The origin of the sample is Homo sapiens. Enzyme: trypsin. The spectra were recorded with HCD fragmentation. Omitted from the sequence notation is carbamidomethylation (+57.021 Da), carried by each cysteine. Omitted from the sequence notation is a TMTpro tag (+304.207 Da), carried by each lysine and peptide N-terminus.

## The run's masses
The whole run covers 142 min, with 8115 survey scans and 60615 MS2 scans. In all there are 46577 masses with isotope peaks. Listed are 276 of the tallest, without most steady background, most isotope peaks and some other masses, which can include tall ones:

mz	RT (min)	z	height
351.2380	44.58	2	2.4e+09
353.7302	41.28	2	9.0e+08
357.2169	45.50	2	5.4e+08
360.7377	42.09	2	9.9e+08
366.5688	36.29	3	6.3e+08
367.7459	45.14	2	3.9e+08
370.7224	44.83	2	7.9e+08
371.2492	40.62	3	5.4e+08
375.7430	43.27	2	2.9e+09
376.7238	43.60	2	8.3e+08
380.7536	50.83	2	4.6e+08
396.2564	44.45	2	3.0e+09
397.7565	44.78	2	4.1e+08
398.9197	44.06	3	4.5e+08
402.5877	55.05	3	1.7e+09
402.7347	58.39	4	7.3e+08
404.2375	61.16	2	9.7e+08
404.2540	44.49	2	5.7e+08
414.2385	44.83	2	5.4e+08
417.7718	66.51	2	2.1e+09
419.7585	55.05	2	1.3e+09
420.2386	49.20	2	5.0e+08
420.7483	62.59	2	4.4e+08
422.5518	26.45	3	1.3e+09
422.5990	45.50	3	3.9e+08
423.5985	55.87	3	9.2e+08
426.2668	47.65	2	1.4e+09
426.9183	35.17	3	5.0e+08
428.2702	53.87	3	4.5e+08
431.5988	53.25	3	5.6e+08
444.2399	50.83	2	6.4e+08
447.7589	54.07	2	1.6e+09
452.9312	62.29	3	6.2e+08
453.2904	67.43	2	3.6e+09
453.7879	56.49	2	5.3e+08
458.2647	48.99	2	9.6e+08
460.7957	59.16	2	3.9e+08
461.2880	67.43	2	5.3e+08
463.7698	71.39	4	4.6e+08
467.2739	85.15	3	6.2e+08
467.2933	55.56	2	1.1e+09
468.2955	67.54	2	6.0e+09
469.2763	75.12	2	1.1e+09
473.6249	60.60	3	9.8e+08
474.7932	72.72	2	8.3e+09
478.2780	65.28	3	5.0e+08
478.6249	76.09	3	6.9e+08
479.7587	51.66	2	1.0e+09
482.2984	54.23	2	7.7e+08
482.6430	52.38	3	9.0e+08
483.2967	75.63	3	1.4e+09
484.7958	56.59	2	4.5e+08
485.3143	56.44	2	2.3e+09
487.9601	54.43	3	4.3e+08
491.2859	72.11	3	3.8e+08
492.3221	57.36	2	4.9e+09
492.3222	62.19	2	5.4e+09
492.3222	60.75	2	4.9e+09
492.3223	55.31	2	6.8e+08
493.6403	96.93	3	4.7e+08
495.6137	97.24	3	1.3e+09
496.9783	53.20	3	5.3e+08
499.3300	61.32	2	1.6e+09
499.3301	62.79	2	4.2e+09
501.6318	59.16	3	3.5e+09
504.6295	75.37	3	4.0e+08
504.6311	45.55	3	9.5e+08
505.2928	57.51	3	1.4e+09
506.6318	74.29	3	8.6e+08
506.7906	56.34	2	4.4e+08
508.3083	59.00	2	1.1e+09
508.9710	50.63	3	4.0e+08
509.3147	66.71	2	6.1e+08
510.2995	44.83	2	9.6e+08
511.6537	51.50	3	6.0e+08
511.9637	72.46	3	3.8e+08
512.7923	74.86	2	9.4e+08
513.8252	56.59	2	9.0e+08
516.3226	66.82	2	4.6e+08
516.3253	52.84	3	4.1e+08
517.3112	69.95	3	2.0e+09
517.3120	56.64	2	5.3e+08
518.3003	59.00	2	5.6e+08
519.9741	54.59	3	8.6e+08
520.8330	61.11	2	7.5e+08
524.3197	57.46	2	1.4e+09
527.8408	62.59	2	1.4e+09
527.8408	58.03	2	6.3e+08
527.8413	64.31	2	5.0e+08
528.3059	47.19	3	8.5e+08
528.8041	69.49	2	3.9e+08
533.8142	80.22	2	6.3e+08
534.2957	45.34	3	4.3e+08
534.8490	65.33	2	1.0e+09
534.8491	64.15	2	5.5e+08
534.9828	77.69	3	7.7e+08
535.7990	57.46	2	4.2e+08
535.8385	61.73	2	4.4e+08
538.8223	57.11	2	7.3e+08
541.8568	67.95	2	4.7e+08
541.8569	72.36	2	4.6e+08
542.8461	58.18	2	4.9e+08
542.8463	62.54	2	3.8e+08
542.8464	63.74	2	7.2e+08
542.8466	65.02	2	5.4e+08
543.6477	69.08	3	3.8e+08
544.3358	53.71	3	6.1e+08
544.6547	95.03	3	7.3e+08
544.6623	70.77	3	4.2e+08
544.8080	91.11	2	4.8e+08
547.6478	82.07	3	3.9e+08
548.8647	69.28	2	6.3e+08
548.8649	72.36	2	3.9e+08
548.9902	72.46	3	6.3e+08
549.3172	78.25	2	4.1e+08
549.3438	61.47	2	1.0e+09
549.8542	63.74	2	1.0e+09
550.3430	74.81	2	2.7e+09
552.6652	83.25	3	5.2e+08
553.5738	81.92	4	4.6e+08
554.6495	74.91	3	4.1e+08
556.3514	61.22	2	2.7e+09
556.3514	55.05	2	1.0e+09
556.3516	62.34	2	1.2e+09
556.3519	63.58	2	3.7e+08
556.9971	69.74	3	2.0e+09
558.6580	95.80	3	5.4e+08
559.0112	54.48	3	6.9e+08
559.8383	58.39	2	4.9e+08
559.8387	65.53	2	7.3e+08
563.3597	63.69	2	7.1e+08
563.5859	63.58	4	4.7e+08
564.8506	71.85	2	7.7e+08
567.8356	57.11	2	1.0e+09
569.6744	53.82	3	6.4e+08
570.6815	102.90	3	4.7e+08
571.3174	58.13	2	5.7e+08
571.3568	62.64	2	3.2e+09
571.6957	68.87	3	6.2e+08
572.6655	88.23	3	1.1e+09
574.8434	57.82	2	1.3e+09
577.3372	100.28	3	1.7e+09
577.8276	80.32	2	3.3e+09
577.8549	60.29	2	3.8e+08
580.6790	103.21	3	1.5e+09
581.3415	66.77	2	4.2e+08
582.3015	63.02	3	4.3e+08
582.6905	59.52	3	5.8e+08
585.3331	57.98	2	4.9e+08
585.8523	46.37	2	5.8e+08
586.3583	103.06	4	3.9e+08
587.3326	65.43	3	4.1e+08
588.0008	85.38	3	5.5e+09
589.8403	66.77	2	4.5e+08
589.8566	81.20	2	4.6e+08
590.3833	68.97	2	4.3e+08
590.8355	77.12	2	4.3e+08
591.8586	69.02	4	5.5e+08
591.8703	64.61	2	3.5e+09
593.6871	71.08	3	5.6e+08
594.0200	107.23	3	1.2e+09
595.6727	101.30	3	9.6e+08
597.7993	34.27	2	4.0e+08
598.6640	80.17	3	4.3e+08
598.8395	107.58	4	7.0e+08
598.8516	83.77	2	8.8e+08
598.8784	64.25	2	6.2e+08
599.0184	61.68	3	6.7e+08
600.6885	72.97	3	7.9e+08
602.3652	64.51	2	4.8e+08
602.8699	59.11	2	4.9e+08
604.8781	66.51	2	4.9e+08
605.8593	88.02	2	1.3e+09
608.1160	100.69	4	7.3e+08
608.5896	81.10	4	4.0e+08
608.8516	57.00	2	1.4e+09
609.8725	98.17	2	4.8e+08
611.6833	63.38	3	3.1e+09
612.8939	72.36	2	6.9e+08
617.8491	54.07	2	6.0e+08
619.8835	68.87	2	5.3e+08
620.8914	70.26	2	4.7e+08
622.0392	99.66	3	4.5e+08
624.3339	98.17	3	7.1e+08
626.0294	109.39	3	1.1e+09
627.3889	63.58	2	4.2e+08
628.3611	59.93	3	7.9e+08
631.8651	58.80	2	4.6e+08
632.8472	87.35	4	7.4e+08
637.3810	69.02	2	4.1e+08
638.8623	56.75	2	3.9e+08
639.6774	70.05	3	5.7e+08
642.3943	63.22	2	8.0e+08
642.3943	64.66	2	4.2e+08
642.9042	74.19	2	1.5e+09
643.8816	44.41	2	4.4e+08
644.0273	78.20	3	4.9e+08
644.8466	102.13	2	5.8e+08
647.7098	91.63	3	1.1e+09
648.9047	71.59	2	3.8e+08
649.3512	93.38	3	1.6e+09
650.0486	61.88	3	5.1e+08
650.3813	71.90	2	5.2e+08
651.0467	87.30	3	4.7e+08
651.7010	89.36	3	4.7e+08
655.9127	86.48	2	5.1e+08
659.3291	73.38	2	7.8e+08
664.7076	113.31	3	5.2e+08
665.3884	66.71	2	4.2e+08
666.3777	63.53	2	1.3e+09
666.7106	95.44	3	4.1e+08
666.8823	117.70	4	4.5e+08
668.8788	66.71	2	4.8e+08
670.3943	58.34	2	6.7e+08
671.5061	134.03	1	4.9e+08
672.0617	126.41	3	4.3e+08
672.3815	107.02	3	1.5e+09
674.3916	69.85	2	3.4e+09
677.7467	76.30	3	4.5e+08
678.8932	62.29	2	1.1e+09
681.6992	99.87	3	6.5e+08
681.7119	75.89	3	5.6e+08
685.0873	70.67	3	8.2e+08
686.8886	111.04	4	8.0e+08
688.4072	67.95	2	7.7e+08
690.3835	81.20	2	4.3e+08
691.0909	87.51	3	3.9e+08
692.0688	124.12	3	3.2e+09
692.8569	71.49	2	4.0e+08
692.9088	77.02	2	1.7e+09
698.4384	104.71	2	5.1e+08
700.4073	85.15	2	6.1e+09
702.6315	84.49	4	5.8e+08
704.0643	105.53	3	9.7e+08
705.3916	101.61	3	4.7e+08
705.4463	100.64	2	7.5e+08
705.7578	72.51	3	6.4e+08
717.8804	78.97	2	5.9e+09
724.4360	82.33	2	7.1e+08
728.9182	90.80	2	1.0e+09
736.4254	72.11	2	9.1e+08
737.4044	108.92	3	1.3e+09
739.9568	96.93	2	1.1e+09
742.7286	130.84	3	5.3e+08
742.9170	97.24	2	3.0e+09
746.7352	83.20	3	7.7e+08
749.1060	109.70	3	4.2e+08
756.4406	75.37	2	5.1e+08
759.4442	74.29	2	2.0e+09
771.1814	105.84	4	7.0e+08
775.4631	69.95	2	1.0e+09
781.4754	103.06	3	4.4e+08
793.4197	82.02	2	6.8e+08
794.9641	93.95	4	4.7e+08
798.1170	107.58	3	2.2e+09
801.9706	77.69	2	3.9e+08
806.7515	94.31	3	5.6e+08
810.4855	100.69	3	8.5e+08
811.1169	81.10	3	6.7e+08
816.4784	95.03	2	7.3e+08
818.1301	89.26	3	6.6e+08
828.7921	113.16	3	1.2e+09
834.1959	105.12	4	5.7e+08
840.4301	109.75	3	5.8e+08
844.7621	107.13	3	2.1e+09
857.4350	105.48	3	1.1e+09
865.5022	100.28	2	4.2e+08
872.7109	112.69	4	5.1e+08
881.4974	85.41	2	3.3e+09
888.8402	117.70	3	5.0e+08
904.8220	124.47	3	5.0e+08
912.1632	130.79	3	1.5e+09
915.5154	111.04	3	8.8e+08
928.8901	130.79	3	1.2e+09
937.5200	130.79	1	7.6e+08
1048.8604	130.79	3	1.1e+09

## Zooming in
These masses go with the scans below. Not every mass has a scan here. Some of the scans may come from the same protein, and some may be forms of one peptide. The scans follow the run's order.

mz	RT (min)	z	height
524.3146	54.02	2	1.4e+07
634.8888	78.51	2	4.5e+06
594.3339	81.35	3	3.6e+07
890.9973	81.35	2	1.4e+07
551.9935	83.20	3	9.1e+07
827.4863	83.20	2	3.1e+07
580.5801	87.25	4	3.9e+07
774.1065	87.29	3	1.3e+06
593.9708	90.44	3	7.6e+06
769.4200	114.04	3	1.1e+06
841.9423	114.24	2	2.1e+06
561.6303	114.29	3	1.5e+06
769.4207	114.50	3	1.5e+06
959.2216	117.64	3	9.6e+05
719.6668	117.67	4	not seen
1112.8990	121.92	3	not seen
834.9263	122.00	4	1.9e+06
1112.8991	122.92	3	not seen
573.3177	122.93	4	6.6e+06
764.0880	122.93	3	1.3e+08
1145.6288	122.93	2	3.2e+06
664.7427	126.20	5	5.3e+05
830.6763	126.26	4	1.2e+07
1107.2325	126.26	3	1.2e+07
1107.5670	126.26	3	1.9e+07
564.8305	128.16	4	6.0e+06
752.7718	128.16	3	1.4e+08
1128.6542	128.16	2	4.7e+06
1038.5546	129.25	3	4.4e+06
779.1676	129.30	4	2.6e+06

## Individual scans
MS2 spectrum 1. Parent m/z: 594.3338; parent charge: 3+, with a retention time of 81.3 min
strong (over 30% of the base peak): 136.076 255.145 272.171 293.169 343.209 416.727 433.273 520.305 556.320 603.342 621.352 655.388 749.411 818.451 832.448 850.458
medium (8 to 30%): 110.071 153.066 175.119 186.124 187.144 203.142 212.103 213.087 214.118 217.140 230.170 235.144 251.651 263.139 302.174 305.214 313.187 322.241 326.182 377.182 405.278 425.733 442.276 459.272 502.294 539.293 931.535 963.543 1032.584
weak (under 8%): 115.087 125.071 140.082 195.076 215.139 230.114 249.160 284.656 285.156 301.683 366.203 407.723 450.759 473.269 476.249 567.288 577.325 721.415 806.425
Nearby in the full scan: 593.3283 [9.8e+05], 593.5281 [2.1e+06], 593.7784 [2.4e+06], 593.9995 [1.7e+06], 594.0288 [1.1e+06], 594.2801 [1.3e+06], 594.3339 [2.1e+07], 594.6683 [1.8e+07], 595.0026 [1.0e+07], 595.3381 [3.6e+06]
Best candidate: QSTQTLYVNVAPR (99%)
From: Vascular cell adhesion protein 1 (VCAM1, P19320)
Matched peaks: 136.08 immonium Y, 175.12 y1, 186.12 VN-CO internal, 187.14 TL-CO internal, 212.10 TQ-H2O internal, 214.12 VN internal, 215.14 TL internal, 230.11 TQ internal, 235.14 YV-CO internal, 255.15 y2-NH3, 263.14 YV internal, 272.17 y2, 285.16 NVA internal, 305.21 whole tag, 313.19 VNV internal, 326.18 y3-NH3, 343.21 y3, 377.18 YVN internal, 405.28 a1, 433.27 b1, 442.28 y4, 476.25 YVNV internal, 502.29 b2-H2O, 520.31 b2, 539.29 y5-NH3, 556.32 y5, 603.34 b3-H2O, 621.35 b3, 655.39 y6, 721.42 a4, 749.41 b4, 818.45 y7, 832.45 b5-H2O, 850.46 b5, 931.54 y8, 963.54 b6, 1032.58 y9

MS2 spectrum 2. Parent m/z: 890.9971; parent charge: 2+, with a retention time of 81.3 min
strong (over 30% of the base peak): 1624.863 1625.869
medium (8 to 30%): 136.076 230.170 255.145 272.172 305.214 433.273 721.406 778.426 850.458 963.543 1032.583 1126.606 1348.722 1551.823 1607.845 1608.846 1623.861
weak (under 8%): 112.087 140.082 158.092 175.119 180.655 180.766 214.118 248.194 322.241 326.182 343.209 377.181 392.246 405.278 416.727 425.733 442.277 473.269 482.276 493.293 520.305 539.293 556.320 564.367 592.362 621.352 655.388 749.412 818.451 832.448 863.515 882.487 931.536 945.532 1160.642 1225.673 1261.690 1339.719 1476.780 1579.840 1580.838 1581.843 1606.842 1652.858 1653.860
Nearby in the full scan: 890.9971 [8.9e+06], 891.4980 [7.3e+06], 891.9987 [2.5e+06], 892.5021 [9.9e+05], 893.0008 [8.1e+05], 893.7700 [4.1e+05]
The same neutral mass as scan 1, at another charge and at about the same time. Recurring here: scan 1's y2, y3, y4, y5, y6, y7, y8 and y9.
Best candidate: QSTQTLYVNVAPR (99%)
From: Vascular cell adhesion protein 1 (VCAM1, P19320)
Matched peaks: 112.09 immonium R-NH3, 136.08 immonium Y, 158.09 y1-NH3, 175.12 y1, 255.15 y2-NH3, 272.17 y2, 305.21 whole tag, 326.18 y3-NH3, 343.21 y3, 377.18 YVN internal, 405.28 a1, 433.27 b1, 442.28 y4, 520.31 b2, 539.29 y5-NH3, 556.32 y5, 621.35 b3, 655.39 y6, 749.41 b4, 818.45 y7, 832.45 b5-H2O, 850.46 b5, 882.49 p-NH3++, 931.54 y8, 945.53 b6-H2O, 963.54 b6, 1032.58 y9, 1126.61 b7, 1160.64 y10, 1225.67 b8, 1261.69 y11, 1339.72 b9, 1348.72 y12

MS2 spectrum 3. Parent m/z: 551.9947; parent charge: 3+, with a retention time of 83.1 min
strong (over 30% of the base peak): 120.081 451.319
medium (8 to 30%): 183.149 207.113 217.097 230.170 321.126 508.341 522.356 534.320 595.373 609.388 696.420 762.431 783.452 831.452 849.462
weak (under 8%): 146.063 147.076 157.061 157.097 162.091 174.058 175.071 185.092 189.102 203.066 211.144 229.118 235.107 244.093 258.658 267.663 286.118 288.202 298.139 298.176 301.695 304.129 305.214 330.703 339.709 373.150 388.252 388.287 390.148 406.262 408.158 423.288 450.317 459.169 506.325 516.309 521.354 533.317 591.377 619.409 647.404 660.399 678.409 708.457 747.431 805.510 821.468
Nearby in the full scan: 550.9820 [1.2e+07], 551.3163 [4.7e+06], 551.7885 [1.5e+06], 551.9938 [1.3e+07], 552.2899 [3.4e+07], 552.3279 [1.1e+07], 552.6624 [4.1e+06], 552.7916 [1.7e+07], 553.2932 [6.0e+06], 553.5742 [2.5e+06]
Best candidate: TQIDSPLSGK (99%)
From: Vascular cell adhesion protein 1 (VCAM1, P19320)
Matched peaks: 298.18 SPL internal, 305.21 whole tag, 406.26 b1, 451.32 y1, 506.33 a2, 508.34 y2, 516.31 b2-H2O, 534.32 b2, 595.37 y3, 619.41 a3, 647.40 b3, 708.46 y4, 762.43 b4, 805.51 y5, 821.47 a5, 831.45 b5-H2O, 849.46 b5

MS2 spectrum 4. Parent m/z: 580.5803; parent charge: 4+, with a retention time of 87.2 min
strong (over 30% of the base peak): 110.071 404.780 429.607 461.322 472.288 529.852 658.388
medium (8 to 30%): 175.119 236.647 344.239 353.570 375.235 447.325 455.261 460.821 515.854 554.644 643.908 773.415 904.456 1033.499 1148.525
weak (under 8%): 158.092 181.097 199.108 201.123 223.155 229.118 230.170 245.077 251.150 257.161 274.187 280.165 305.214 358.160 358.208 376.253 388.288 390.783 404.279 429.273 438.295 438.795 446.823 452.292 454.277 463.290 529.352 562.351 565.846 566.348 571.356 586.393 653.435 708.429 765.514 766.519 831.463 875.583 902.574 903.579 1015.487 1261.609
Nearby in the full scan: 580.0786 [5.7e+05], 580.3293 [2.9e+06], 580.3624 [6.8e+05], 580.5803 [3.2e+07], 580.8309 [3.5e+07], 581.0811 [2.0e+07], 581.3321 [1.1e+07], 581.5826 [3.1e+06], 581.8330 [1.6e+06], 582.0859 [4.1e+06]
Best candidate: AKLHIDEMDSVPTVR (99%)
From: Vascular cell adhesion protein 1 (VCAM1, P19320)
Matched peaks: 110.07 immonium H, 158.09 y1-NH3, 175.12 y1, 181.10 PT-H2O internal, 199.11 PT internal, 201.12 TV internal, 223.16 LH-CO internal, 229.12 ID internal, 236.65 y4++, 245.08 DE internal, 251.15 LH internal, 257.16 y2-NH3, 274.19 y2, 305.21 whole tag, 353.57 b4+++, 358.16 IDE internal, 358.21 y3-NH3, 375.24 y3, 376.25 b1, 404.78 b2++, 429.61 b6+++, 454.28 y4-H2O, 455.26 y4-NH3, 461.32 b3++, 472.29 y4, 529.85 b4++, 554.64 b9+++, 571.36 y5, 586.39 b5++, 643.91 b6++, 658.39 y6, 708.43 b7++, 773.42 y7, 831.46 b9++, 904.46 y8, 1015.49 y9-H2O, 1033.50 y9, 1148.53 y10, 1261.61 y11

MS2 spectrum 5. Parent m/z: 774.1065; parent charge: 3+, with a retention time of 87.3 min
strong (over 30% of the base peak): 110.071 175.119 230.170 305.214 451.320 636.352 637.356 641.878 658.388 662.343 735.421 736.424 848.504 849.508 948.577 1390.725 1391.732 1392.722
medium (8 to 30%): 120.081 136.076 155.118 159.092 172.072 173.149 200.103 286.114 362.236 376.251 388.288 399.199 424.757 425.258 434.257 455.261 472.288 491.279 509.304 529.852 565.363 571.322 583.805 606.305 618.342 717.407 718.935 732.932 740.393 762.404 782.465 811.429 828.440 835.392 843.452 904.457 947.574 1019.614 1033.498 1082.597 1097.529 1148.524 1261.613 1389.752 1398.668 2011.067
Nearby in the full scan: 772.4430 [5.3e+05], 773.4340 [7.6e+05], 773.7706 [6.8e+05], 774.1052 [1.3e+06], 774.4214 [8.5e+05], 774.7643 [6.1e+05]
Best candidate: AKLHIDEMDSVPTVR via the M+1 peak (99%)
From: Vascular cell adhesion protein 1 (VCAM1, P19320)
Matched peaks: 110.07 immonium H, 175.12 y1, 305.21 whole tag, 376.25 b1, 455.26 y4-NH3, 472.29 y4, 529.85 b4++, 658.39 y6, 904.46 y8, 1033.50 y9, 1148.52 y10, 1261.61 y11, 1398.67 y12

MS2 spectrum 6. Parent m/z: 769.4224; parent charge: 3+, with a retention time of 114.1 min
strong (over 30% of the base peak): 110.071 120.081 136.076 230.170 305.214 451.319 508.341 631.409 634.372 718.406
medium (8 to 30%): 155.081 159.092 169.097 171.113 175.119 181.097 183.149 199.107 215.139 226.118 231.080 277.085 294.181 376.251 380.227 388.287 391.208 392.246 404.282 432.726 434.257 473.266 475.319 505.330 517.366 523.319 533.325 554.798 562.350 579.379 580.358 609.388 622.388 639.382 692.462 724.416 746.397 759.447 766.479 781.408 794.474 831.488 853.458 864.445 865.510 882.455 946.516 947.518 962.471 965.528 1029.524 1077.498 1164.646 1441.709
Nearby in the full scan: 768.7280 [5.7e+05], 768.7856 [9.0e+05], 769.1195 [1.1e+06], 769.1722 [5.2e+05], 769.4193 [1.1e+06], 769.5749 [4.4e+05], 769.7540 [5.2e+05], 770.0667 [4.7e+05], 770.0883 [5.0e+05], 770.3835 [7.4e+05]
Best candidate: SLEM[Oxidation]TFIPTIEDTGK (99%)
From: Vascular cell adhesion protein 1 (VCAM1, P19320)
Matched peaks: 120.08 immonium F, 305.21 whole tag, 392.25 b1, 451.32 y1, 505.33 b2, 508.34 y2, 609.39 y3, 634.37 b3, 724.42 y4, 781.41 b4, 853.46 y5, 864.45 b5-H2O, 882.46 b5, 965.53 b6-CH4SO, 1029.52 b6, 1164.65 y8
Likely also present: VLNYAPGPLDTDMQQLAR, charge 3, m/z 769.41; its peaks: 175.12 y1, 517.37 b2, 631.41 b3, 746.40 y6, 794.47 b4, 865.51 b5, 962.47 y8, 1077.50 y9, 1441.71 y13

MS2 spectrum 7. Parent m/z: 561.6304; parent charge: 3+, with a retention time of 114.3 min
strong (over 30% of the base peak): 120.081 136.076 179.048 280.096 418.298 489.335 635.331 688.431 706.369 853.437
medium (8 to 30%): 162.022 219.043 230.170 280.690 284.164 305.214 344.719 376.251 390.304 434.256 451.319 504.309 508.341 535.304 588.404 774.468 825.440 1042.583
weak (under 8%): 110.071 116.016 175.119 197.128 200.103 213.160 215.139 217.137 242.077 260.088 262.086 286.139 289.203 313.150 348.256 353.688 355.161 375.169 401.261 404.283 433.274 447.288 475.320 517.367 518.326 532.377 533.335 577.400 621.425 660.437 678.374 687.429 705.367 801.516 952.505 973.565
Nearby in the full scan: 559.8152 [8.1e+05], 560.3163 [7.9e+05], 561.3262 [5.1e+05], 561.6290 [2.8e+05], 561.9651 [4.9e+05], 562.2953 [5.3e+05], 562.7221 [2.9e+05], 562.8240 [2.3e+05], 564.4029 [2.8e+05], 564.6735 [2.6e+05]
Best candidate: IAAQIGDSVMLTC (99%)
From: Vascular cell adhesion protein 1 (VCAM1, P19320)
Matched peaks: 179.05 y1, 242.08 GDS-H2O internal, 260.09 GDS internal, 262.09 y2-H2O, 280.10 y2, 286.14 IGD internal, 305.21 whole tag, 375.17 y3-H2O, 390.30 a1, 418.30 b1, 489.34 b2, 532.38 a3, 660.44 a4, 688.43 b4, 801.52 b5, 973.57 b7, 1042.58 b8-H2O

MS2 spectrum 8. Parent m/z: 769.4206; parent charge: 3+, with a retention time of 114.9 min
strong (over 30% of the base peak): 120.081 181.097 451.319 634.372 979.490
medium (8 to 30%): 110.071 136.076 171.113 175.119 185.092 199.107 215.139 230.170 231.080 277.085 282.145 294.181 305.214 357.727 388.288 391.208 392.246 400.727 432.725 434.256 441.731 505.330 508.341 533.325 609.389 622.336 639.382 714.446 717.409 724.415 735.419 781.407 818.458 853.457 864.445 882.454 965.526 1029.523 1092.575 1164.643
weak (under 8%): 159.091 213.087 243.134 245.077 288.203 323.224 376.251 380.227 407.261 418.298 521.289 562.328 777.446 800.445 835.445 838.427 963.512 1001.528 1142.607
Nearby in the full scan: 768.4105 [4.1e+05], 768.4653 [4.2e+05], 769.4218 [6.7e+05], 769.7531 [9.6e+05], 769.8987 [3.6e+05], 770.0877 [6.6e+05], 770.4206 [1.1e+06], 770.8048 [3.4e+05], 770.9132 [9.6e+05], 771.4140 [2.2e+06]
Same precursor as scan 6. Recurring here: that scan's b5, b6, y1, y2, y3, y4, y5 and y8.
Best candidate: SLEM[Oxidation]TFIPTIEDTGK (99%)
From: Vascular cell adhesion protein 1 (VCAM1, P19320)
Matched peaks: 120.08 immonium F, 171.11 PT-CO internal, 181.10 PT-H2O internal, 199.11 PT internal, 215.14 TI internal, 243.13 LE internal, 245.08 ED internal, 277.09 EM[Oxidation] internal, 305.21 whole tag, 392.25 b1, 451.32 y1, 505.33 b2, 508.34 y2, 609.39 y3, 634.37 b3, 717.41 b4-CH4SO, 724.42 y4, 781.41 b4, 818.46 b5-CH4SO, 835.45 y5-H2O, 853.46 y5, 864.45 b5-H2O, 882.45 b5, 965.53 b6-CH4SO, 1001.53 a6, 1029.52 b6, 1142.61 b7, 1164.64 y8

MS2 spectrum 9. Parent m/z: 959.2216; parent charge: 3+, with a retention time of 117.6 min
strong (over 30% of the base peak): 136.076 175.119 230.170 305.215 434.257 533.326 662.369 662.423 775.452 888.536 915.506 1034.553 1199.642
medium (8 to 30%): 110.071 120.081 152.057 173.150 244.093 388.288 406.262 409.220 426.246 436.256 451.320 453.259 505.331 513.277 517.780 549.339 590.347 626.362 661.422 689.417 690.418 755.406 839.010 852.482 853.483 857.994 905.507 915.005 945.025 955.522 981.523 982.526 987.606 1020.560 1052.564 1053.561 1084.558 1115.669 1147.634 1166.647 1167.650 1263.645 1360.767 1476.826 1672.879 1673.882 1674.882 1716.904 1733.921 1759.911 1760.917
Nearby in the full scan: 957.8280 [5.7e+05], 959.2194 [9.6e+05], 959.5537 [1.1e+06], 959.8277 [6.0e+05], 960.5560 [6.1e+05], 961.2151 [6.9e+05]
Best candidate: EVELIVQEKPFTVEISPGPR (99%)
From: Vascular cell adhesion protein 1 (VCAM1, P19320)
Matched peaks: 120.08 immonium F, 175.12 y1, 305.22 whole tag, 406.26 a1, 409.22 y4-NH3, 426.25 y4, 434.26 b1, 505.33 a2, 513.28 y5, 533.33 b2, 626.36 y6, 662.37 b3, 755.41 y7, 775.45 b4, 839.01 b9++, 888.54 b5, 945.03 y14++, 955.52 y9, 987.61 b6, 1115.67 b7, 1199.64 y11

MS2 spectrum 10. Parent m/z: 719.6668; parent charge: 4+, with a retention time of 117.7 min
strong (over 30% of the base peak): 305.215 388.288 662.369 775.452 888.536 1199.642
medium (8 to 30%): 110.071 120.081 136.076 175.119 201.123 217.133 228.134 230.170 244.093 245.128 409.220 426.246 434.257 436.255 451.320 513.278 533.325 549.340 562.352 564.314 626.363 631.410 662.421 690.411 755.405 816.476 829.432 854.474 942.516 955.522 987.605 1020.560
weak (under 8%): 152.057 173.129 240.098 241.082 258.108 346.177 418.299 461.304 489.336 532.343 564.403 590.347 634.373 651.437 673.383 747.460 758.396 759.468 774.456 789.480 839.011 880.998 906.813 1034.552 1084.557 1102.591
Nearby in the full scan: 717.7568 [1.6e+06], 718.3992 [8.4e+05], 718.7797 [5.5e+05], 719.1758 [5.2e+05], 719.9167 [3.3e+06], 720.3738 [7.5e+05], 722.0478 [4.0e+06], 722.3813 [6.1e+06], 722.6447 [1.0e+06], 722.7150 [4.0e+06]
Same neutral mass as scan 9, in a different charge state and at about the same time. The peaks in common include scan 9's b9++, y1, y4, y5, y6, y7, y9 and y11.
Best candidate: EVELIVQEKPFTVEISPGPR (99%)
From: Vascular cell adhesion protein 1 (VCAM1, P19320)
Matched peaks: 120.08 immonium F, 173.13 TV-CO internal, 175.12 y1, 201.12 TV internal, 217.13 PF-CO internal, 228.13 VQ internal, 240.10 QE-H2O internal, 245.13 PF internal, 258.11 QE internal, 305.22 whole tag, 346.18 PFT internal, 409.22 y4-NH3, 426.25 y4, 434.26 b1, 513.28 y5, 533.33 b2, 562.35 EK internal, 626.36 y6, 634.37 a3, 662.37 b3, 690.41 QEK internal, 747.46 a4, 755.41 y7, 775.45 b4, 789.48 VQEK internal, 816.48 y12++, 839.01 b9++, 854.47 y8, 881.00 y13++, 888.54 b5, 955.52 y9, 987.61 b6, 1102.59 y10, 1199.64 y11

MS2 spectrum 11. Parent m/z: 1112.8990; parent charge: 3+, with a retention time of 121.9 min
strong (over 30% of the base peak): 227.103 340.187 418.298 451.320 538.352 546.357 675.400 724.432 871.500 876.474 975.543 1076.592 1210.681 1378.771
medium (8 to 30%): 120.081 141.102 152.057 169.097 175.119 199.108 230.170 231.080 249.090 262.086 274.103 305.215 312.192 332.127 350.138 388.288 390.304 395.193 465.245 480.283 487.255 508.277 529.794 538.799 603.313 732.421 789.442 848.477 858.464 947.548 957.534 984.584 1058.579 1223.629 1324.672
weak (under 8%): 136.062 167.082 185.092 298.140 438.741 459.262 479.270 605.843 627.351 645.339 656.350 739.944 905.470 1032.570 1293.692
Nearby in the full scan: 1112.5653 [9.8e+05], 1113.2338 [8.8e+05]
Best candidate: LQEGGSVTM[Oxidation]TCSSEGLPAPEIFWSK via the M+1 peak (99%)
From: Vascular cell adhesion protein 1 (VCAM1, P19320)
Matched peaks: 120.08 immonium F, 141.10 PA-CO internal, 169.10 PA internal, 199.11 PE-CO internal, 227.10 PE internal, 231.08 TM[Oxidation]-H2O internal, 249.09 TM[Oxidation] internal, 262.09 TC internal, 274.10 SEG internal, 298.14 APE internal, 305.22 whole tag, 332.13 TM[Oxidation]T-H2O internal, 340.19 PEI internal, 350.14 TM[Oxidation]T internal, 390.30 a1, 395.19 PAPE internal, 418.30 b1, 451.32 y1, 487.26 PEIF internal, 508.28 PAPEI internal, 538.35 y2, 546.36 b2, 605.84 y7++, 675.40 b3, 724.43 y3, 732.42 b4, 789.44 b5, 848.48 a6, 858.46 b6-H2O, 871.50 y4, 876.47 b6, 947.55 a7, 957.53 b7-H2O, 975.54 b7, 984.58 y5, 1058.58 b8-H2O, 1076.59 b8, 1210.68 y7, 1223.63 b9, 1324.67 b10, 1378.77 y9

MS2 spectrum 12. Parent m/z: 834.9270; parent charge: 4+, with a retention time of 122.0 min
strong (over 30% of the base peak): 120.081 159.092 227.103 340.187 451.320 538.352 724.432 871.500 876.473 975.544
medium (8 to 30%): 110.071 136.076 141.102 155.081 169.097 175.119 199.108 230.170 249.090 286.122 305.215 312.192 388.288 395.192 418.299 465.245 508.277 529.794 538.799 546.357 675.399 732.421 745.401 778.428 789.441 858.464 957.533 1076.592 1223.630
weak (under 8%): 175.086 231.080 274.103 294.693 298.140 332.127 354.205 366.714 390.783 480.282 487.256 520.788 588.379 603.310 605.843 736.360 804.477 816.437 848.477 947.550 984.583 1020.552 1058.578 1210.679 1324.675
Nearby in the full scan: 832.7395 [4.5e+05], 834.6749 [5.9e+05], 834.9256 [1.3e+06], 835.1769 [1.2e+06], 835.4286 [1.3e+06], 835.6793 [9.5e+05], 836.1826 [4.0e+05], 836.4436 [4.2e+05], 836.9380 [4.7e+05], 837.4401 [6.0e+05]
Best candidate: LQEGGSVTM[Oxidation]TCSSEGLPAPEIFWSK via the M+1 peak (98%)
From: Vascular cell adhesion protein 1 (VCAM1, P19320)
Matched peaks: 120.08 immonium F, 141.10 PA-CO internal, 159.09 immonium W, 169.10 PA internal, 199.11 PE-CO internal, 227.10 PE internal, 231.08 TM[Oxidation]-H2O internal, 249.09 TM[Oxidation] internal, 274.10 SEG internal, 298.14 APE internal, 305.22 whole tag, 340.19 PEI internal, 354.21 y3-NH3++, 395.19 PAPE internal, 418.30 b1, 451.32 y1, 487.26 PEIF internal, 508.28 PAPEI internal, 538.35 y2, 546.36 b2, 605.84 y7++, 675.40 b3, 724.43 y3, 732.42 b4, 789.44 b5, 848.48 a6, 858.46 b6-H2O, 871.50 y4, 876.47 b6, 947.55 a7, 957.53 b7-H2O, 975.54 b7, 984.58 y5, 1058.58 b8-H2O, 1076.59 b8, 1210.68 y7, 1223.63 b9, 1324.68 b10

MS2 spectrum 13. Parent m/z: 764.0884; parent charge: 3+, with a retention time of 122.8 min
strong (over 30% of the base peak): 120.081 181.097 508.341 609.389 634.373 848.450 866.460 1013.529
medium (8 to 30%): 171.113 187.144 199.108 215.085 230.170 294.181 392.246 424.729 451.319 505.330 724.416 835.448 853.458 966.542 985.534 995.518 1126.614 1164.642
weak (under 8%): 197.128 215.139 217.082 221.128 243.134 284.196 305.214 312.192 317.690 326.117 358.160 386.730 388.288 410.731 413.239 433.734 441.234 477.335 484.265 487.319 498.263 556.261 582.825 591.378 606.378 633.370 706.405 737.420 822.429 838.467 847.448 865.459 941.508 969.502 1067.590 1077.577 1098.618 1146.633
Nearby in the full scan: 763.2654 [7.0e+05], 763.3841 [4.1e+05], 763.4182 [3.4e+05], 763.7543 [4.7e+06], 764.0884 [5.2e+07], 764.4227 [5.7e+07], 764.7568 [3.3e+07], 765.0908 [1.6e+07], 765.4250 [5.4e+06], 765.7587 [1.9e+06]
Against scan 8, this peptide measures about 16.00 Da lighter. The peaks in common include that scan's b2, b3, y1, y2, y3, y4, y5 and y8. Moved by the same mass: scan 8's b5 to 866.46, b6 to 1013.53, b7 to 1126.61.
Best candidate: SLEMTFIPTIEDTGK (99%)
From: Vascular cell adhesion protein 1 (VCAM1, P19320)
Matched peaks: 120.08 immonium F, 171.11 PT-CO internal, 181.10 PT-H2O internal, 187.14 TI-CO internal, 197.13 TI-H2O internal, 199.11 PT internal, 215.14 TI internal, 217.08 DT internal, 243.13 LE internal, 294.18 IPT-H2O internal, 305.21 whole tag, 312.19 IPT internal, 358.16 IED internal, 392.25 b1, 441.23 PTIE internal, 451.32 y1, 477.34 a2, 487.32 b2-H2O, 505.33 b2, 508.34 y2, 556.26 PTIED internal, 582.83 y8++, 591.38 y3-H2O, 606.38 a3, 609.39 y3, 634.37 b3, 706.41 y4-H2O, 724.42 y4, 835.45 y5-H2O, 838.47 a5, 848.45 b5-H2O, 853.46 y5, 866.46 b5, 966.54 y6, 985.53 a6, 995.52 b6-H2O, 1013.53 b6, 1067.59 y7, 1098.62 a7, 1126.61 b7, 1146.63 y8-H2O, 1164.64 y8

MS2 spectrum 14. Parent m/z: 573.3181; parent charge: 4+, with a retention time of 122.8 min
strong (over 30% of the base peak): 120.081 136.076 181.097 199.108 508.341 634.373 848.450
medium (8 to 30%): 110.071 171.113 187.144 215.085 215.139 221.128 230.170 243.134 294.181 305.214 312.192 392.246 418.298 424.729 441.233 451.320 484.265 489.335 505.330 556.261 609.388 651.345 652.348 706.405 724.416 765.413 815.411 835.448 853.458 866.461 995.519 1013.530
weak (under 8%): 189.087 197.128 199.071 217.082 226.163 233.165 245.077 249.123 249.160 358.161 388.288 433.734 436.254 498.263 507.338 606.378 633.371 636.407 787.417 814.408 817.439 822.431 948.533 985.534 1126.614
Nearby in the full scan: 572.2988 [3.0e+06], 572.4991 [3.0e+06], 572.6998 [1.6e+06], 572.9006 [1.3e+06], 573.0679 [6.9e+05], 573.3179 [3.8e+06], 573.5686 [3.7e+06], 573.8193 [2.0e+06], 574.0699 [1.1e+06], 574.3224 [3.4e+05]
The same neutral mass as scan 13, in a different charge state and at about the same time. Recurring here: that scan's b5, b6, b7, y1, y2, y3, y4 and y5.
Best candidate: SLEMTFIPTIEDTGK (99%)
From: Vascular cell adhesion protein 1 (VCAM1, P19320)
Matched peaks: 120.08 immonium F, 171.11 PT-CO internal, 181.10 PT-H2O internal, 187.14 TI-CO internal, 189.09 DT-CO internal, 197.13 TI-H2O internal, 199.07 DT-H2O internal, 199.11 PT internal, 215.14 TI internal, 217.08 DT internal, 221.13 TF-CO internal, 226.16 y1++, 243.13 LE internal, 245.08 ED internal, 249.12 TF internal, 294.18 IPT-H2O internal, 305.21 whole tag, 312.19 IPT internal, 358.16 IED internal, 392.25 b1, 441.23 PTIE internal, 451.32 y1, 505.33 b2, 508.34 y2, 556.26 PTIED internal, 606.38 a3, 609.39 y3, 634.37 b3, 706.41 y4-H2O, 724.42 y4, 765.41 b4, 835.45 y5-H2O, 848.45 b5-H2O, 853.46 y5, 866.46 b5, 948.53 y6-H2O, 985.53 a6, 995.52 b6-H2O, 1013.53 b6, 1126.61 b7

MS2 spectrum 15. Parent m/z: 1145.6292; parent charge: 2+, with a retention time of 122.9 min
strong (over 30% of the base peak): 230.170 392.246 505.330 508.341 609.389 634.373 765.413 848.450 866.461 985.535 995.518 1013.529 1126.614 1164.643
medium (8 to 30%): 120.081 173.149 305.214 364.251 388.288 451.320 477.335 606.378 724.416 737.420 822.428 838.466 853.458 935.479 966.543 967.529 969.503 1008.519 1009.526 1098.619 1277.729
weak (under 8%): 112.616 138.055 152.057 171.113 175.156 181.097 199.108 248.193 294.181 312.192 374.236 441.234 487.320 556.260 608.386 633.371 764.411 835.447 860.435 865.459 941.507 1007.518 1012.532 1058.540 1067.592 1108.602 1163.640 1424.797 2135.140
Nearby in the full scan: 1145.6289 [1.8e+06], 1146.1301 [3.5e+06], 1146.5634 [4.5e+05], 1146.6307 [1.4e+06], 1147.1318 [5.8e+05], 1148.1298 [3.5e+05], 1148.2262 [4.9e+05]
The same neutral mass as scan 13, at another charge and at about the same time. Shared peaks include that scan's y1, y2, y3, y4, y5, y6, y7 and y8.
Best candidate: SLEMTFIPTIEDTGK (99%)
From: Vascular cell adhesion protein 1 (VCAM1, P19320)
Matched peaks: 120.08 immonium F, 171.11 PT-CO internal, 181.10 PT-H2O internal, 199.11 PT internal, 294.18 IPT-H2O internal, 305.21 whole tag, 312.19 IPT internal, 364.25 a1, 392.25 b1, 441.23 PTIE internal, 451.32 y1, 477.34 a2, 487.32 b2-H2O, 505.33 b2, 508.34 y2, 556.26 PTIED internal, 606.38 a3, 609.39 y3, 634.37 b3, 724.42 y4, 737.42 a4, 765.41 b4, 835.45 y5-H2O, 838.47 a5, 848.45 b5-H2O, 853.46 y5, 866.46 b5, 966.54 y6, 985.54 a6, 995.52 b6-H2O, 1013.53 b6, 1067.59 y7, 1098.62 a7, 1108.60 b7-H2O, 1126.61 b7, 1164.64 y8, 1277.73 y9, 1424.80 y10

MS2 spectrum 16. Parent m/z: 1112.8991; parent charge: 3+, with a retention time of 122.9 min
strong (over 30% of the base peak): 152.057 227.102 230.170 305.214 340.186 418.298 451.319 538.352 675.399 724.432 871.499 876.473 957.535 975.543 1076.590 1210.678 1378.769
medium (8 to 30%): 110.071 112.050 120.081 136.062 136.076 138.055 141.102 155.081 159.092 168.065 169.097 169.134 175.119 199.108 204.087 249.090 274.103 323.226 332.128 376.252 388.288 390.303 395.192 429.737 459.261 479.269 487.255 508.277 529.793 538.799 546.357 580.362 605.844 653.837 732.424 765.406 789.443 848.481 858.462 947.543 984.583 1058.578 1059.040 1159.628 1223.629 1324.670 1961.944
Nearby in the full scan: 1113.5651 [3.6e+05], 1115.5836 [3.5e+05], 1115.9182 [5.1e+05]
Best candidate: LQEGGSVTM[Oxidation]TCSSEGLPAPEIFWSK via the M+1 peak (99%)
From: Vascular cell adhesion protein 1 (VCAM1, P19320)
Matched peaks: 120.08 immonium F, 141.10 PA-CO internal, 159.09 immonium W, 169.10 PA internal, 199.11 PE-CO internal, 227.10 PE internal, 249.09 TM[Oxidation] internal, 274.10 SEG internal, 305.21 whole tag, 340.19 PEI internal, 390.30 a1, 395.19 PAPE internal, 418.30 b1, 451.32 y1, 487.26 PEIF internal, 508.28 PAPEI internal, 538.35 y2, 546.36 b2, 605.84 y7++, 675.40 b3, 724.43 y3, 732.42 b4, 789.44 b5, 848.48 a6, 858.46 b6-H2O, 871.50 y4, 876.47 b6, 947.54 a7, 957.54 b7-H2O, 975.54 b7, 984.58 y5, 1058.58 b8-H2O, 1076.59 b8, 1159.63 b9-CH4SO, 1210.68 y7, 1223.63 b9, 1324.67 b10, 1378.77 y9

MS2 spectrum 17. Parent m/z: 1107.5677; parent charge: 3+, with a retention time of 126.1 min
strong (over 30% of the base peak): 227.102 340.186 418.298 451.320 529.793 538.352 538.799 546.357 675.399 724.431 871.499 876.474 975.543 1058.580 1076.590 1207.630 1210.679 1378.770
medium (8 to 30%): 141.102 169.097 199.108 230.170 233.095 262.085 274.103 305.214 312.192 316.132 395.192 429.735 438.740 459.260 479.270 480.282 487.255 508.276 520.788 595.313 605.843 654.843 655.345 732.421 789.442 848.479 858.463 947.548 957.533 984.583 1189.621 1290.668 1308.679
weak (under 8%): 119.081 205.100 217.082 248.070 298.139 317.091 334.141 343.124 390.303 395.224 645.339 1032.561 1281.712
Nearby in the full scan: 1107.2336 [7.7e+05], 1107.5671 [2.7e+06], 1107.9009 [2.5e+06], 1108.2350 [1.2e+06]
Best candidate: LQEGGSVTMTCSSEGLPAPEIFWSK via the M+1 peak (99%)
From: Vascular cell adhesion protein 1 (VCAM1, P19320)
Matched peaks: 141.10 PA-CO internal, 169.10 PA internal, 199.11 PE-CO internal, 205.10 TM-CO internal, 217.08 SE internal, 227.10 PE internal, 233.10 TM internal, 248.07 CS internal, 262.09 TC internal, 274.10 SEG internal, 298.14 APE internal, 305.21 whole tag, 316.13 TMT-H2O internal, 334.14 TMT internal, 340.19 PEI internal, 390.30 a1, 395.19 PAPE internal, 418.30 b1, 451.32 y1, 487.26 PEIF internal, 508.28 PAPEI internal, 538.35 y2, 546.36 b2, 605.84 y7++, 655.35 PAPEIF internal, 675.40 b3, 724.43 y3, 732.42 b4, 789.44 b5, 848.48 a6, 858.46 b6-H2O, 871.50 y4, 876.47 b6, 947.55 a7, 957.53 b7-H2O, 975.54 b7, 984.58 y5, 1058.58 b8-H2O, 1076.59 b8, 1189.62 b9-H2O, 1207.63 b9, 1210.68 y7, 1281.71 y8, 1290.67 b10-H2O, 1308.68 b10, 1378.77 y9

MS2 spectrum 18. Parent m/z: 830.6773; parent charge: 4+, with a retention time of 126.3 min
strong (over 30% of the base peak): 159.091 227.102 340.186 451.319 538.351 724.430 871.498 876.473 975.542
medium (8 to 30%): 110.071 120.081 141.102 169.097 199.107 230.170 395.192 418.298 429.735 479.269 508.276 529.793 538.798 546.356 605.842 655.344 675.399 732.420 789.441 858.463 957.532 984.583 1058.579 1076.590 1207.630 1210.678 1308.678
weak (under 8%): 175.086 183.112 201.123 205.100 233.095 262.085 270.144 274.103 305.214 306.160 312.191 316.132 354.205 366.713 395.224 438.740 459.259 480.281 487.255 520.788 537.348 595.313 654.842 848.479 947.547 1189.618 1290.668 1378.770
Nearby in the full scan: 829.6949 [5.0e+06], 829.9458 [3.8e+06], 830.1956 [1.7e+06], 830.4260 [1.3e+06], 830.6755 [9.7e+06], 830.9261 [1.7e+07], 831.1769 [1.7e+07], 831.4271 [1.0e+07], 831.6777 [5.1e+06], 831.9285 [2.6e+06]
Best candidate: LQEGGSVTMTCSSEGLPAPEIFWSK (99%)
From: Vascular cell adhesion protein 1 (VCAM1, P19320)
Matched peaks: 120.08 immonium F, 141.10 PA-CO internal, 159.09 immonium W, 169.10 PA internal, 183.11 VT-H2O internal, 199.11 PE-CO internal, 201.12 VT internal, 205.10 TM-CO internal, 227.10 PE internal, 233.10 TM internal, 262.09 TC internal, 274.10 SEG internal, 305.21 whole tag, 340.19 PEI internal, 354.21 y3-NH3++, 395.19 PAPE internal, 418.30 b1, 451.32 y1, 487.26 PEIF internal, 508.28 PAPEI internal, 538.35 y2, 546.36 b2, 605.84 y7++, 655.34 PAPEIF internal, 675.40 b3, 724.43 y3, 732.42 b4, 789.44 b5, 848.48 a6, 858.46 b6-H2O, 871.50 y4, 876.47 b6, 947.55 a7, 957.53 b7-H2O, 975.54 b7, 984.58 y5, 1058.58 b8-H2O, 1076.59 b8, 1189.62 b9-H2O, 1207.63 b9, 1210.68 y7, 1290.67 b10-H2O, 1308.68 b10, 1378.77 y9

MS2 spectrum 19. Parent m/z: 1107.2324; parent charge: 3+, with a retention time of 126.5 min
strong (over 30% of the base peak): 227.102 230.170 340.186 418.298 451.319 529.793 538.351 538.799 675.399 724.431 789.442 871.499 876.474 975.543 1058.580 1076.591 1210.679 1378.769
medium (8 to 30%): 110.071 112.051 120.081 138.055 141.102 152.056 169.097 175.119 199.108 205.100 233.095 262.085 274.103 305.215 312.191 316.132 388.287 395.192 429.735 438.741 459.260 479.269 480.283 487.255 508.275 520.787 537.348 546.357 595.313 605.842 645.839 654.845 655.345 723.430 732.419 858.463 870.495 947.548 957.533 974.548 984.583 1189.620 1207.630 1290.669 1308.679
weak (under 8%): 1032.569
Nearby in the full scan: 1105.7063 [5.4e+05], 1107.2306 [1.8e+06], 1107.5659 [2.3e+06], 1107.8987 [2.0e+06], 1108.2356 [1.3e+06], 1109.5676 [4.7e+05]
Same neutral mass as scan 18, at another charge and at about the same time. The peaks in common include that scan's y1, y2, y3, y4, y5, y7, y7++ and y9.
Best candidate: LQEGGSVTMTCSSEGLPAPEIFWSK (99%)
From: Vascular cell adhesion protein 1 (VCAM1, P19320)
Matched peaks: 120.08 immonium F, 141.10 PA-CO internal, 169.10 PA internal, 199.11 PE-CO internal, 205.10 TM-CO internal, 227.10 PE internal, 233.10 TM internal, 262.09 TC internal, 274.10 SEG internal, 305.22 whole tag, 340.19 PEI internal, 395.19 PAPE internal, 418.30 b1, 451.32 y1, 487.26 PEIF internal, 508.28 PAPEI internal, 538.35 y2, 546.36 b2, 605.84 y7++, 655.35 PAPEIF internal, 675.40 b3, 724.43 y3, 732.42 b4, 789.44 b5, 858.46 b6-H2O, 871.50 y4, 876.47 b6, 947.55 a7, 957.53 b7-H2O, 975.54 b7, 984.58 y5, 1058.58 b8-H2O, 1076.59 b8, 1189.62 b9-H2O, 1207.63 b9, 1210.68 y7, 1290.67 b10-H2O, 1308.68 b10, 1378.77 y9

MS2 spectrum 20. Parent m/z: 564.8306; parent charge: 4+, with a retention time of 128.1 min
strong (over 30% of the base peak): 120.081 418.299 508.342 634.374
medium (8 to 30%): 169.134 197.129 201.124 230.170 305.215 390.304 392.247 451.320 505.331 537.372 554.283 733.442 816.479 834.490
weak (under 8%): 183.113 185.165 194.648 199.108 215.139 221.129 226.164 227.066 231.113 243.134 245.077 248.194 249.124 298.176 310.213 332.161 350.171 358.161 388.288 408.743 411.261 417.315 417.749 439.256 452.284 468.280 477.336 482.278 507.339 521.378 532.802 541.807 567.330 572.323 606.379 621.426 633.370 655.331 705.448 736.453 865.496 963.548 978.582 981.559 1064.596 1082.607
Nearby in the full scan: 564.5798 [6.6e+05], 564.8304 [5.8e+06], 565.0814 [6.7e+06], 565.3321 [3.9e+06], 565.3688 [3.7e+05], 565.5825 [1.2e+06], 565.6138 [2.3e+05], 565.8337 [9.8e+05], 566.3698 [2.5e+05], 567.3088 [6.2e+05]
Best candidate: SLEVTFTPVIEDIGK (99%)
From: Vascular cell adhesion protein 1 (VCAM1, P19320)
Matched peaks: 120.08 immonium F, 169.13 PV-CO internal, 183.11 VT-H2O internal, 197.13 PV internal, 199.11 TP internal, 201.12 VT internal, 215.14 LE-CO internal, 221.13 TF-CO internal, 226.16 y1++, 227.07 ED-H2O internal, 231.11 TF-H2O internal, 243.13 LE internal, 245.08 ED internal, 249.12 TF internal, 298.18 TPV internal, 305.22 whole tag, 310.21 PVI internal, 332.16 TFT-H2O internal, 350.17 TFT internal, 358.16 IED internal, 392.25 b1, 411.26 TPVI internal, 439.26 PVIE internal, 451.32 y1, 477.34 a2, 505.33 b2, 508.34 y2, 554.28 PVIED internal, 606.38 a3, 621.43 y3, 634.37 b3, 705.45 a4, 733.44 b4, 736.45 y4, 816.48 b5-H2O, 834.49 b5, 865.50 y5, 963.55 b6-H2O, 978.58 y6, 981.56 b6, 1064.60 b7-H2O, 1082.61 b7

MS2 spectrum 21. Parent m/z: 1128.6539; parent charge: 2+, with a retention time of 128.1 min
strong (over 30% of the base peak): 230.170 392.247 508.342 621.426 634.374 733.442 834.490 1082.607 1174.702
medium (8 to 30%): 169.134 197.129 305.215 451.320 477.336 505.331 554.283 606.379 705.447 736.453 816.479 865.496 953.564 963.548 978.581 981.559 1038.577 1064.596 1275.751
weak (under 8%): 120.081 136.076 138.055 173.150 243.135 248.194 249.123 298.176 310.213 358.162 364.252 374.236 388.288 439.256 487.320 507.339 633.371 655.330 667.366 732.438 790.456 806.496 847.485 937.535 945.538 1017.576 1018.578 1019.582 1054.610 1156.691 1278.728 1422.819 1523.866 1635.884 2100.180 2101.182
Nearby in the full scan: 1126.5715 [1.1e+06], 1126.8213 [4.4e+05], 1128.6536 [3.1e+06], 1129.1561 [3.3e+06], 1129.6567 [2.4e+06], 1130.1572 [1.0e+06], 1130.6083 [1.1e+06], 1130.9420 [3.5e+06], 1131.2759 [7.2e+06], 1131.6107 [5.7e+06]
Same neutral mass as scan 20, in a different charge state and at about the same time. Shared peaks include scan 20's b6, b7, y1, y2, y3, y4, y5 and y6.
Best candidate: SLEVTFTPVIEDIGK (99%)
From: Vascular cell adhesion protein 1 (VCAM1, P19320)
Matched peaks: 120.08 immonium F, 169.13 PV-CO internal, 197.13 PV internal, 243.14 LE internal, 249.12 TF internal, 298.18 TPV internal, 305.22 whole tag, 310.21 PVI internal, 358.16 IED internal, 364.25 a1, 392.25 b1, 439.26 PVIE internal, 451.32 y1, 477.34 a2, 487.32 b2-H2O, 505.33 b2, 508.34 y2, 554.28 PVIED internal, 606.38 a3, 621.43 y3, 634.37 b3, 667.37 PVIEDI internal, 705.45 a4, 733.44 b4, 736.45 y4, 806.50 a5, 816.48 b5-H2O, 834.49 b5, 847.49 y5-H2O, 865.50 y5, 953.56 a6, 963.55 b6-H2O, 978.58 y6, 981.56 b6, 1054.61 a7, 1064.60 b7-H2O, 1082.61 b7, 1156.69 y8-H2O, 1174.70 y8, 1275.75 y9, 1278.73 b9, 1422.82 y10, 1523.87 y11, 1635.88 b12

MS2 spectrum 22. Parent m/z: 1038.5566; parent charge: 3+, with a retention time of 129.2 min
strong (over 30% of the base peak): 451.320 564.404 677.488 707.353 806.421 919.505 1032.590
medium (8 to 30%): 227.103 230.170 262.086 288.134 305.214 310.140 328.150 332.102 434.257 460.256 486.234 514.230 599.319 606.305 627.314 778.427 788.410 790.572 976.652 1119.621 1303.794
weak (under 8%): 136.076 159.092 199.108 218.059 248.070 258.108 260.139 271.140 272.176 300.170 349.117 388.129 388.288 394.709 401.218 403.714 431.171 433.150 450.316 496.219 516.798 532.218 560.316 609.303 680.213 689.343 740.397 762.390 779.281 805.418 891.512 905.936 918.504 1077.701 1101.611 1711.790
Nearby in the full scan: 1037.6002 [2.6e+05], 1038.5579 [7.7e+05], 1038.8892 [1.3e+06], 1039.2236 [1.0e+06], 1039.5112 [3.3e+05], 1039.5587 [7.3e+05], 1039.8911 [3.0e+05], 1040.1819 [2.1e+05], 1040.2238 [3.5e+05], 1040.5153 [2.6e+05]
Best candidate: EGDTVIISCTCGNVPETWIILK (99%)
From: Vascular cell adhesion protein 1 (VCAM1, P19320)
Matched peaks: 159.09 immonium W, 199.11 PE-CO internal, 218.06 CG internal, 227.10 PE internal, 248.07 SC internal, 260.14 TW-CO internal, 262.09 CT internal, 271.14 GNV internal, 272.18 WI-CO internal, 288.13 TW internal, 300.17 WI internal, 305.21 whole tag, 310.14 PET-H2O internal, 328.15 PET internal, 332.10 CGN internal, 349.12 SCT internal, 401.22 TWI internal, 431.17 CGNV internal, 433.15 TCGN internal, 434.26 b1, 451.32 y1, 514.23 PETW internal, 564.40 y2, 606.31 b3, 627.31 PETWI internal, 677.49 y3, 689.34 b4-H2O, 707.35 b4, 740.40 PETWII internal, 778.43 a5, 788.41 b5-H2O, 790.57 y4, 806.42 b5, 891.51 a6, 919.51 b6, 976.65 y5, 1032.59 b7, 1077.70 y6, 1101.61 b8-H2O, 1119.62 b8, 1303.79 y8, 1711.79 b13

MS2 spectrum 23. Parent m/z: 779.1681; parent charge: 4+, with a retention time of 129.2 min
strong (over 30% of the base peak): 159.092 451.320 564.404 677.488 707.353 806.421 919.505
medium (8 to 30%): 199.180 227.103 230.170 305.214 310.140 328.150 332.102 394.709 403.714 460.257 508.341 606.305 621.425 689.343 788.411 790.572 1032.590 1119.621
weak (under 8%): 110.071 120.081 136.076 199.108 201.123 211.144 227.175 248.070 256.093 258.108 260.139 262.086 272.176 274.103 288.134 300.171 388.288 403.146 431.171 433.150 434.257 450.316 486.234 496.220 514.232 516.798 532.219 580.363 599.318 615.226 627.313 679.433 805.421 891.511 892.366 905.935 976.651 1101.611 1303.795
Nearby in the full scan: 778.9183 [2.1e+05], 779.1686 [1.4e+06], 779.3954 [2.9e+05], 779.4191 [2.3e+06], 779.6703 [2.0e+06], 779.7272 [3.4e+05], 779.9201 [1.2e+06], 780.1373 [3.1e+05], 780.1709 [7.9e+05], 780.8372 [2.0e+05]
The same neutral mass as scan 22, in a different charge state and at about the same time. Shared peaks include that scan's b7, b8, y1, y2, y3, y4, y5 and y8.
Best candidate: EGDTVIISCTCGNVPETWIILK (99%)
From: Vascular cell adhesion protein 1 (VCAM1, P19320)
Matched peaks: 159.09 immonium W, 199.11 PE-CO internal, 199.18 II-CO internal, 201.12 TV internal, 227.10 PE internal, 227.18 II internal, 248.07 SC internal, 256.09 GDT-H2O internal, 260.14 TW-CO internal, 262.09 CT internal, 272.18 WI-CO internal, 274.10 GDT internal, 288.13 TW internal, 300.17 WI internal, 305.21 whole tag, 310.14 PET-H2O internal, 328.15 PET internal, 332.10 CGN internal, 431.17 CGNV internal, 433.15 TCGN internal, 434.26 b1, 451.32 y1, 514.23 PETW internal, 564.40 y2, 606.31 b3, 627.31 PETWI internal, 677.49 y3, 689.34 b4-H2O, 707.35 b4, 788.41 b5-H2O, 790.57 y4, 806.42 b5, 891.51 a6, 919.51 b6, 976.65 y5, 1032.59 b7, 1101.61 b8-H2O, 1119.62 b8, 1303.80 y8

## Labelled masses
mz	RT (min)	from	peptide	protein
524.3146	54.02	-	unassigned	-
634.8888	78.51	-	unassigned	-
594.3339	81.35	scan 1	QSTQTLYVNVAPR	VCAM1
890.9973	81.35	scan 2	QSTQTLYVNVAPR	VCAM1
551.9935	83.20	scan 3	TQIDSPLSGK	VCAM1
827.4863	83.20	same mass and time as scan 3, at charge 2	TQIDSPLSGK	VCAM1
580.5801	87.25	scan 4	AKLHIDEMDSVPTVR	VCAM1
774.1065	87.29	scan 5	AKLHIDEMDSVPTVR via the M+1 peak	VCAM1
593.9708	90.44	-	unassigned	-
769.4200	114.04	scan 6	SLEM[Oxidation]TFIPTIEDTGK	VCAM1
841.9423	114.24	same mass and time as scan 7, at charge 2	IAAQIGDSVMLTC	VCAM1
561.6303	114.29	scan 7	IAAQIGDSVMLTC	VCAM1
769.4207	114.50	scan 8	SLEM[Oxidation]TFIPTIEDTGK	VCAM1
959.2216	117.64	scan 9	EVELIVQEKPFTVEISPGPR	VCAM1
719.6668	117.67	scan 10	EVELIVQEKPFTVEISPGPR	VCAM1
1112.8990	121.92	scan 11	LQEGGSVTM[Oxidation]TCSSEGLPAPEIFWSK via the M+1 peak	VCAM1
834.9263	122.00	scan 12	LQEGGSVTM[Oxidation]TCSSEGLPAPEIFWSK via the M+1 peak	VCAM1
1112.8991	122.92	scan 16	LQEGGSVTM[Oxidation]TCSSEGLPAPEIFWSK via the M+1 peak	VCAM1
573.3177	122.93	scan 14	SLEMTFIPTIEDTGK	VCAM1
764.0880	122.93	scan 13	SLEMTFIPTIEDTGK	VCAM1
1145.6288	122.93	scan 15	SLEMTFIPTIEDTGK	VCAM1
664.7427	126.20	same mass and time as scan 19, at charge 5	LQEGGSVTMTCSSEGLPAPEIFWSK	VCAM1
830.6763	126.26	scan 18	LQEGGSVTMTCSSEGLPAPEIFWSK	VCAM1
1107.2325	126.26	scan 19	LQEGGSVTMTCSSEGLPAPEIFWSK	VCAM1
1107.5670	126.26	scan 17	LQEGGSVTMTCSSEGLPAPEIFWSK via the M+1 peak	VCAM1
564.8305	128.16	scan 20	SLEVTFTPVIEDIGK	VCAM1
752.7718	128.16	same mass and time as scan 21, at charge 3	SLEVTFTPVIEDIGK	VCAM1
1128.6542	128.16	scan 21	SLEVTFTPVIEDIGK	VCAM1
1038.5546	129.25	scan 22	EGDTVIISCTCGNVPETWIILK	VCAM1
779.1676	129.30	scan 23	EGDTVIISCTCGNVPETWIILK	VCAM1

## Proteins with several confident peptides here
- Scans 1, 2, 3, 4, 5, 6, 7, 8, 9, 10, 11, 12, 13, 14, 15, 16, 17, 18, 19, 20, 21, 22 and 23: 9 peptides of Vascular cell adhesion protein 1 (VCAM1, P19320). These scans cover residues 177-191, 197-211, 236-260, 303-335, 349-358, 465-479, 500-512 and 615-636 of its 739 residues.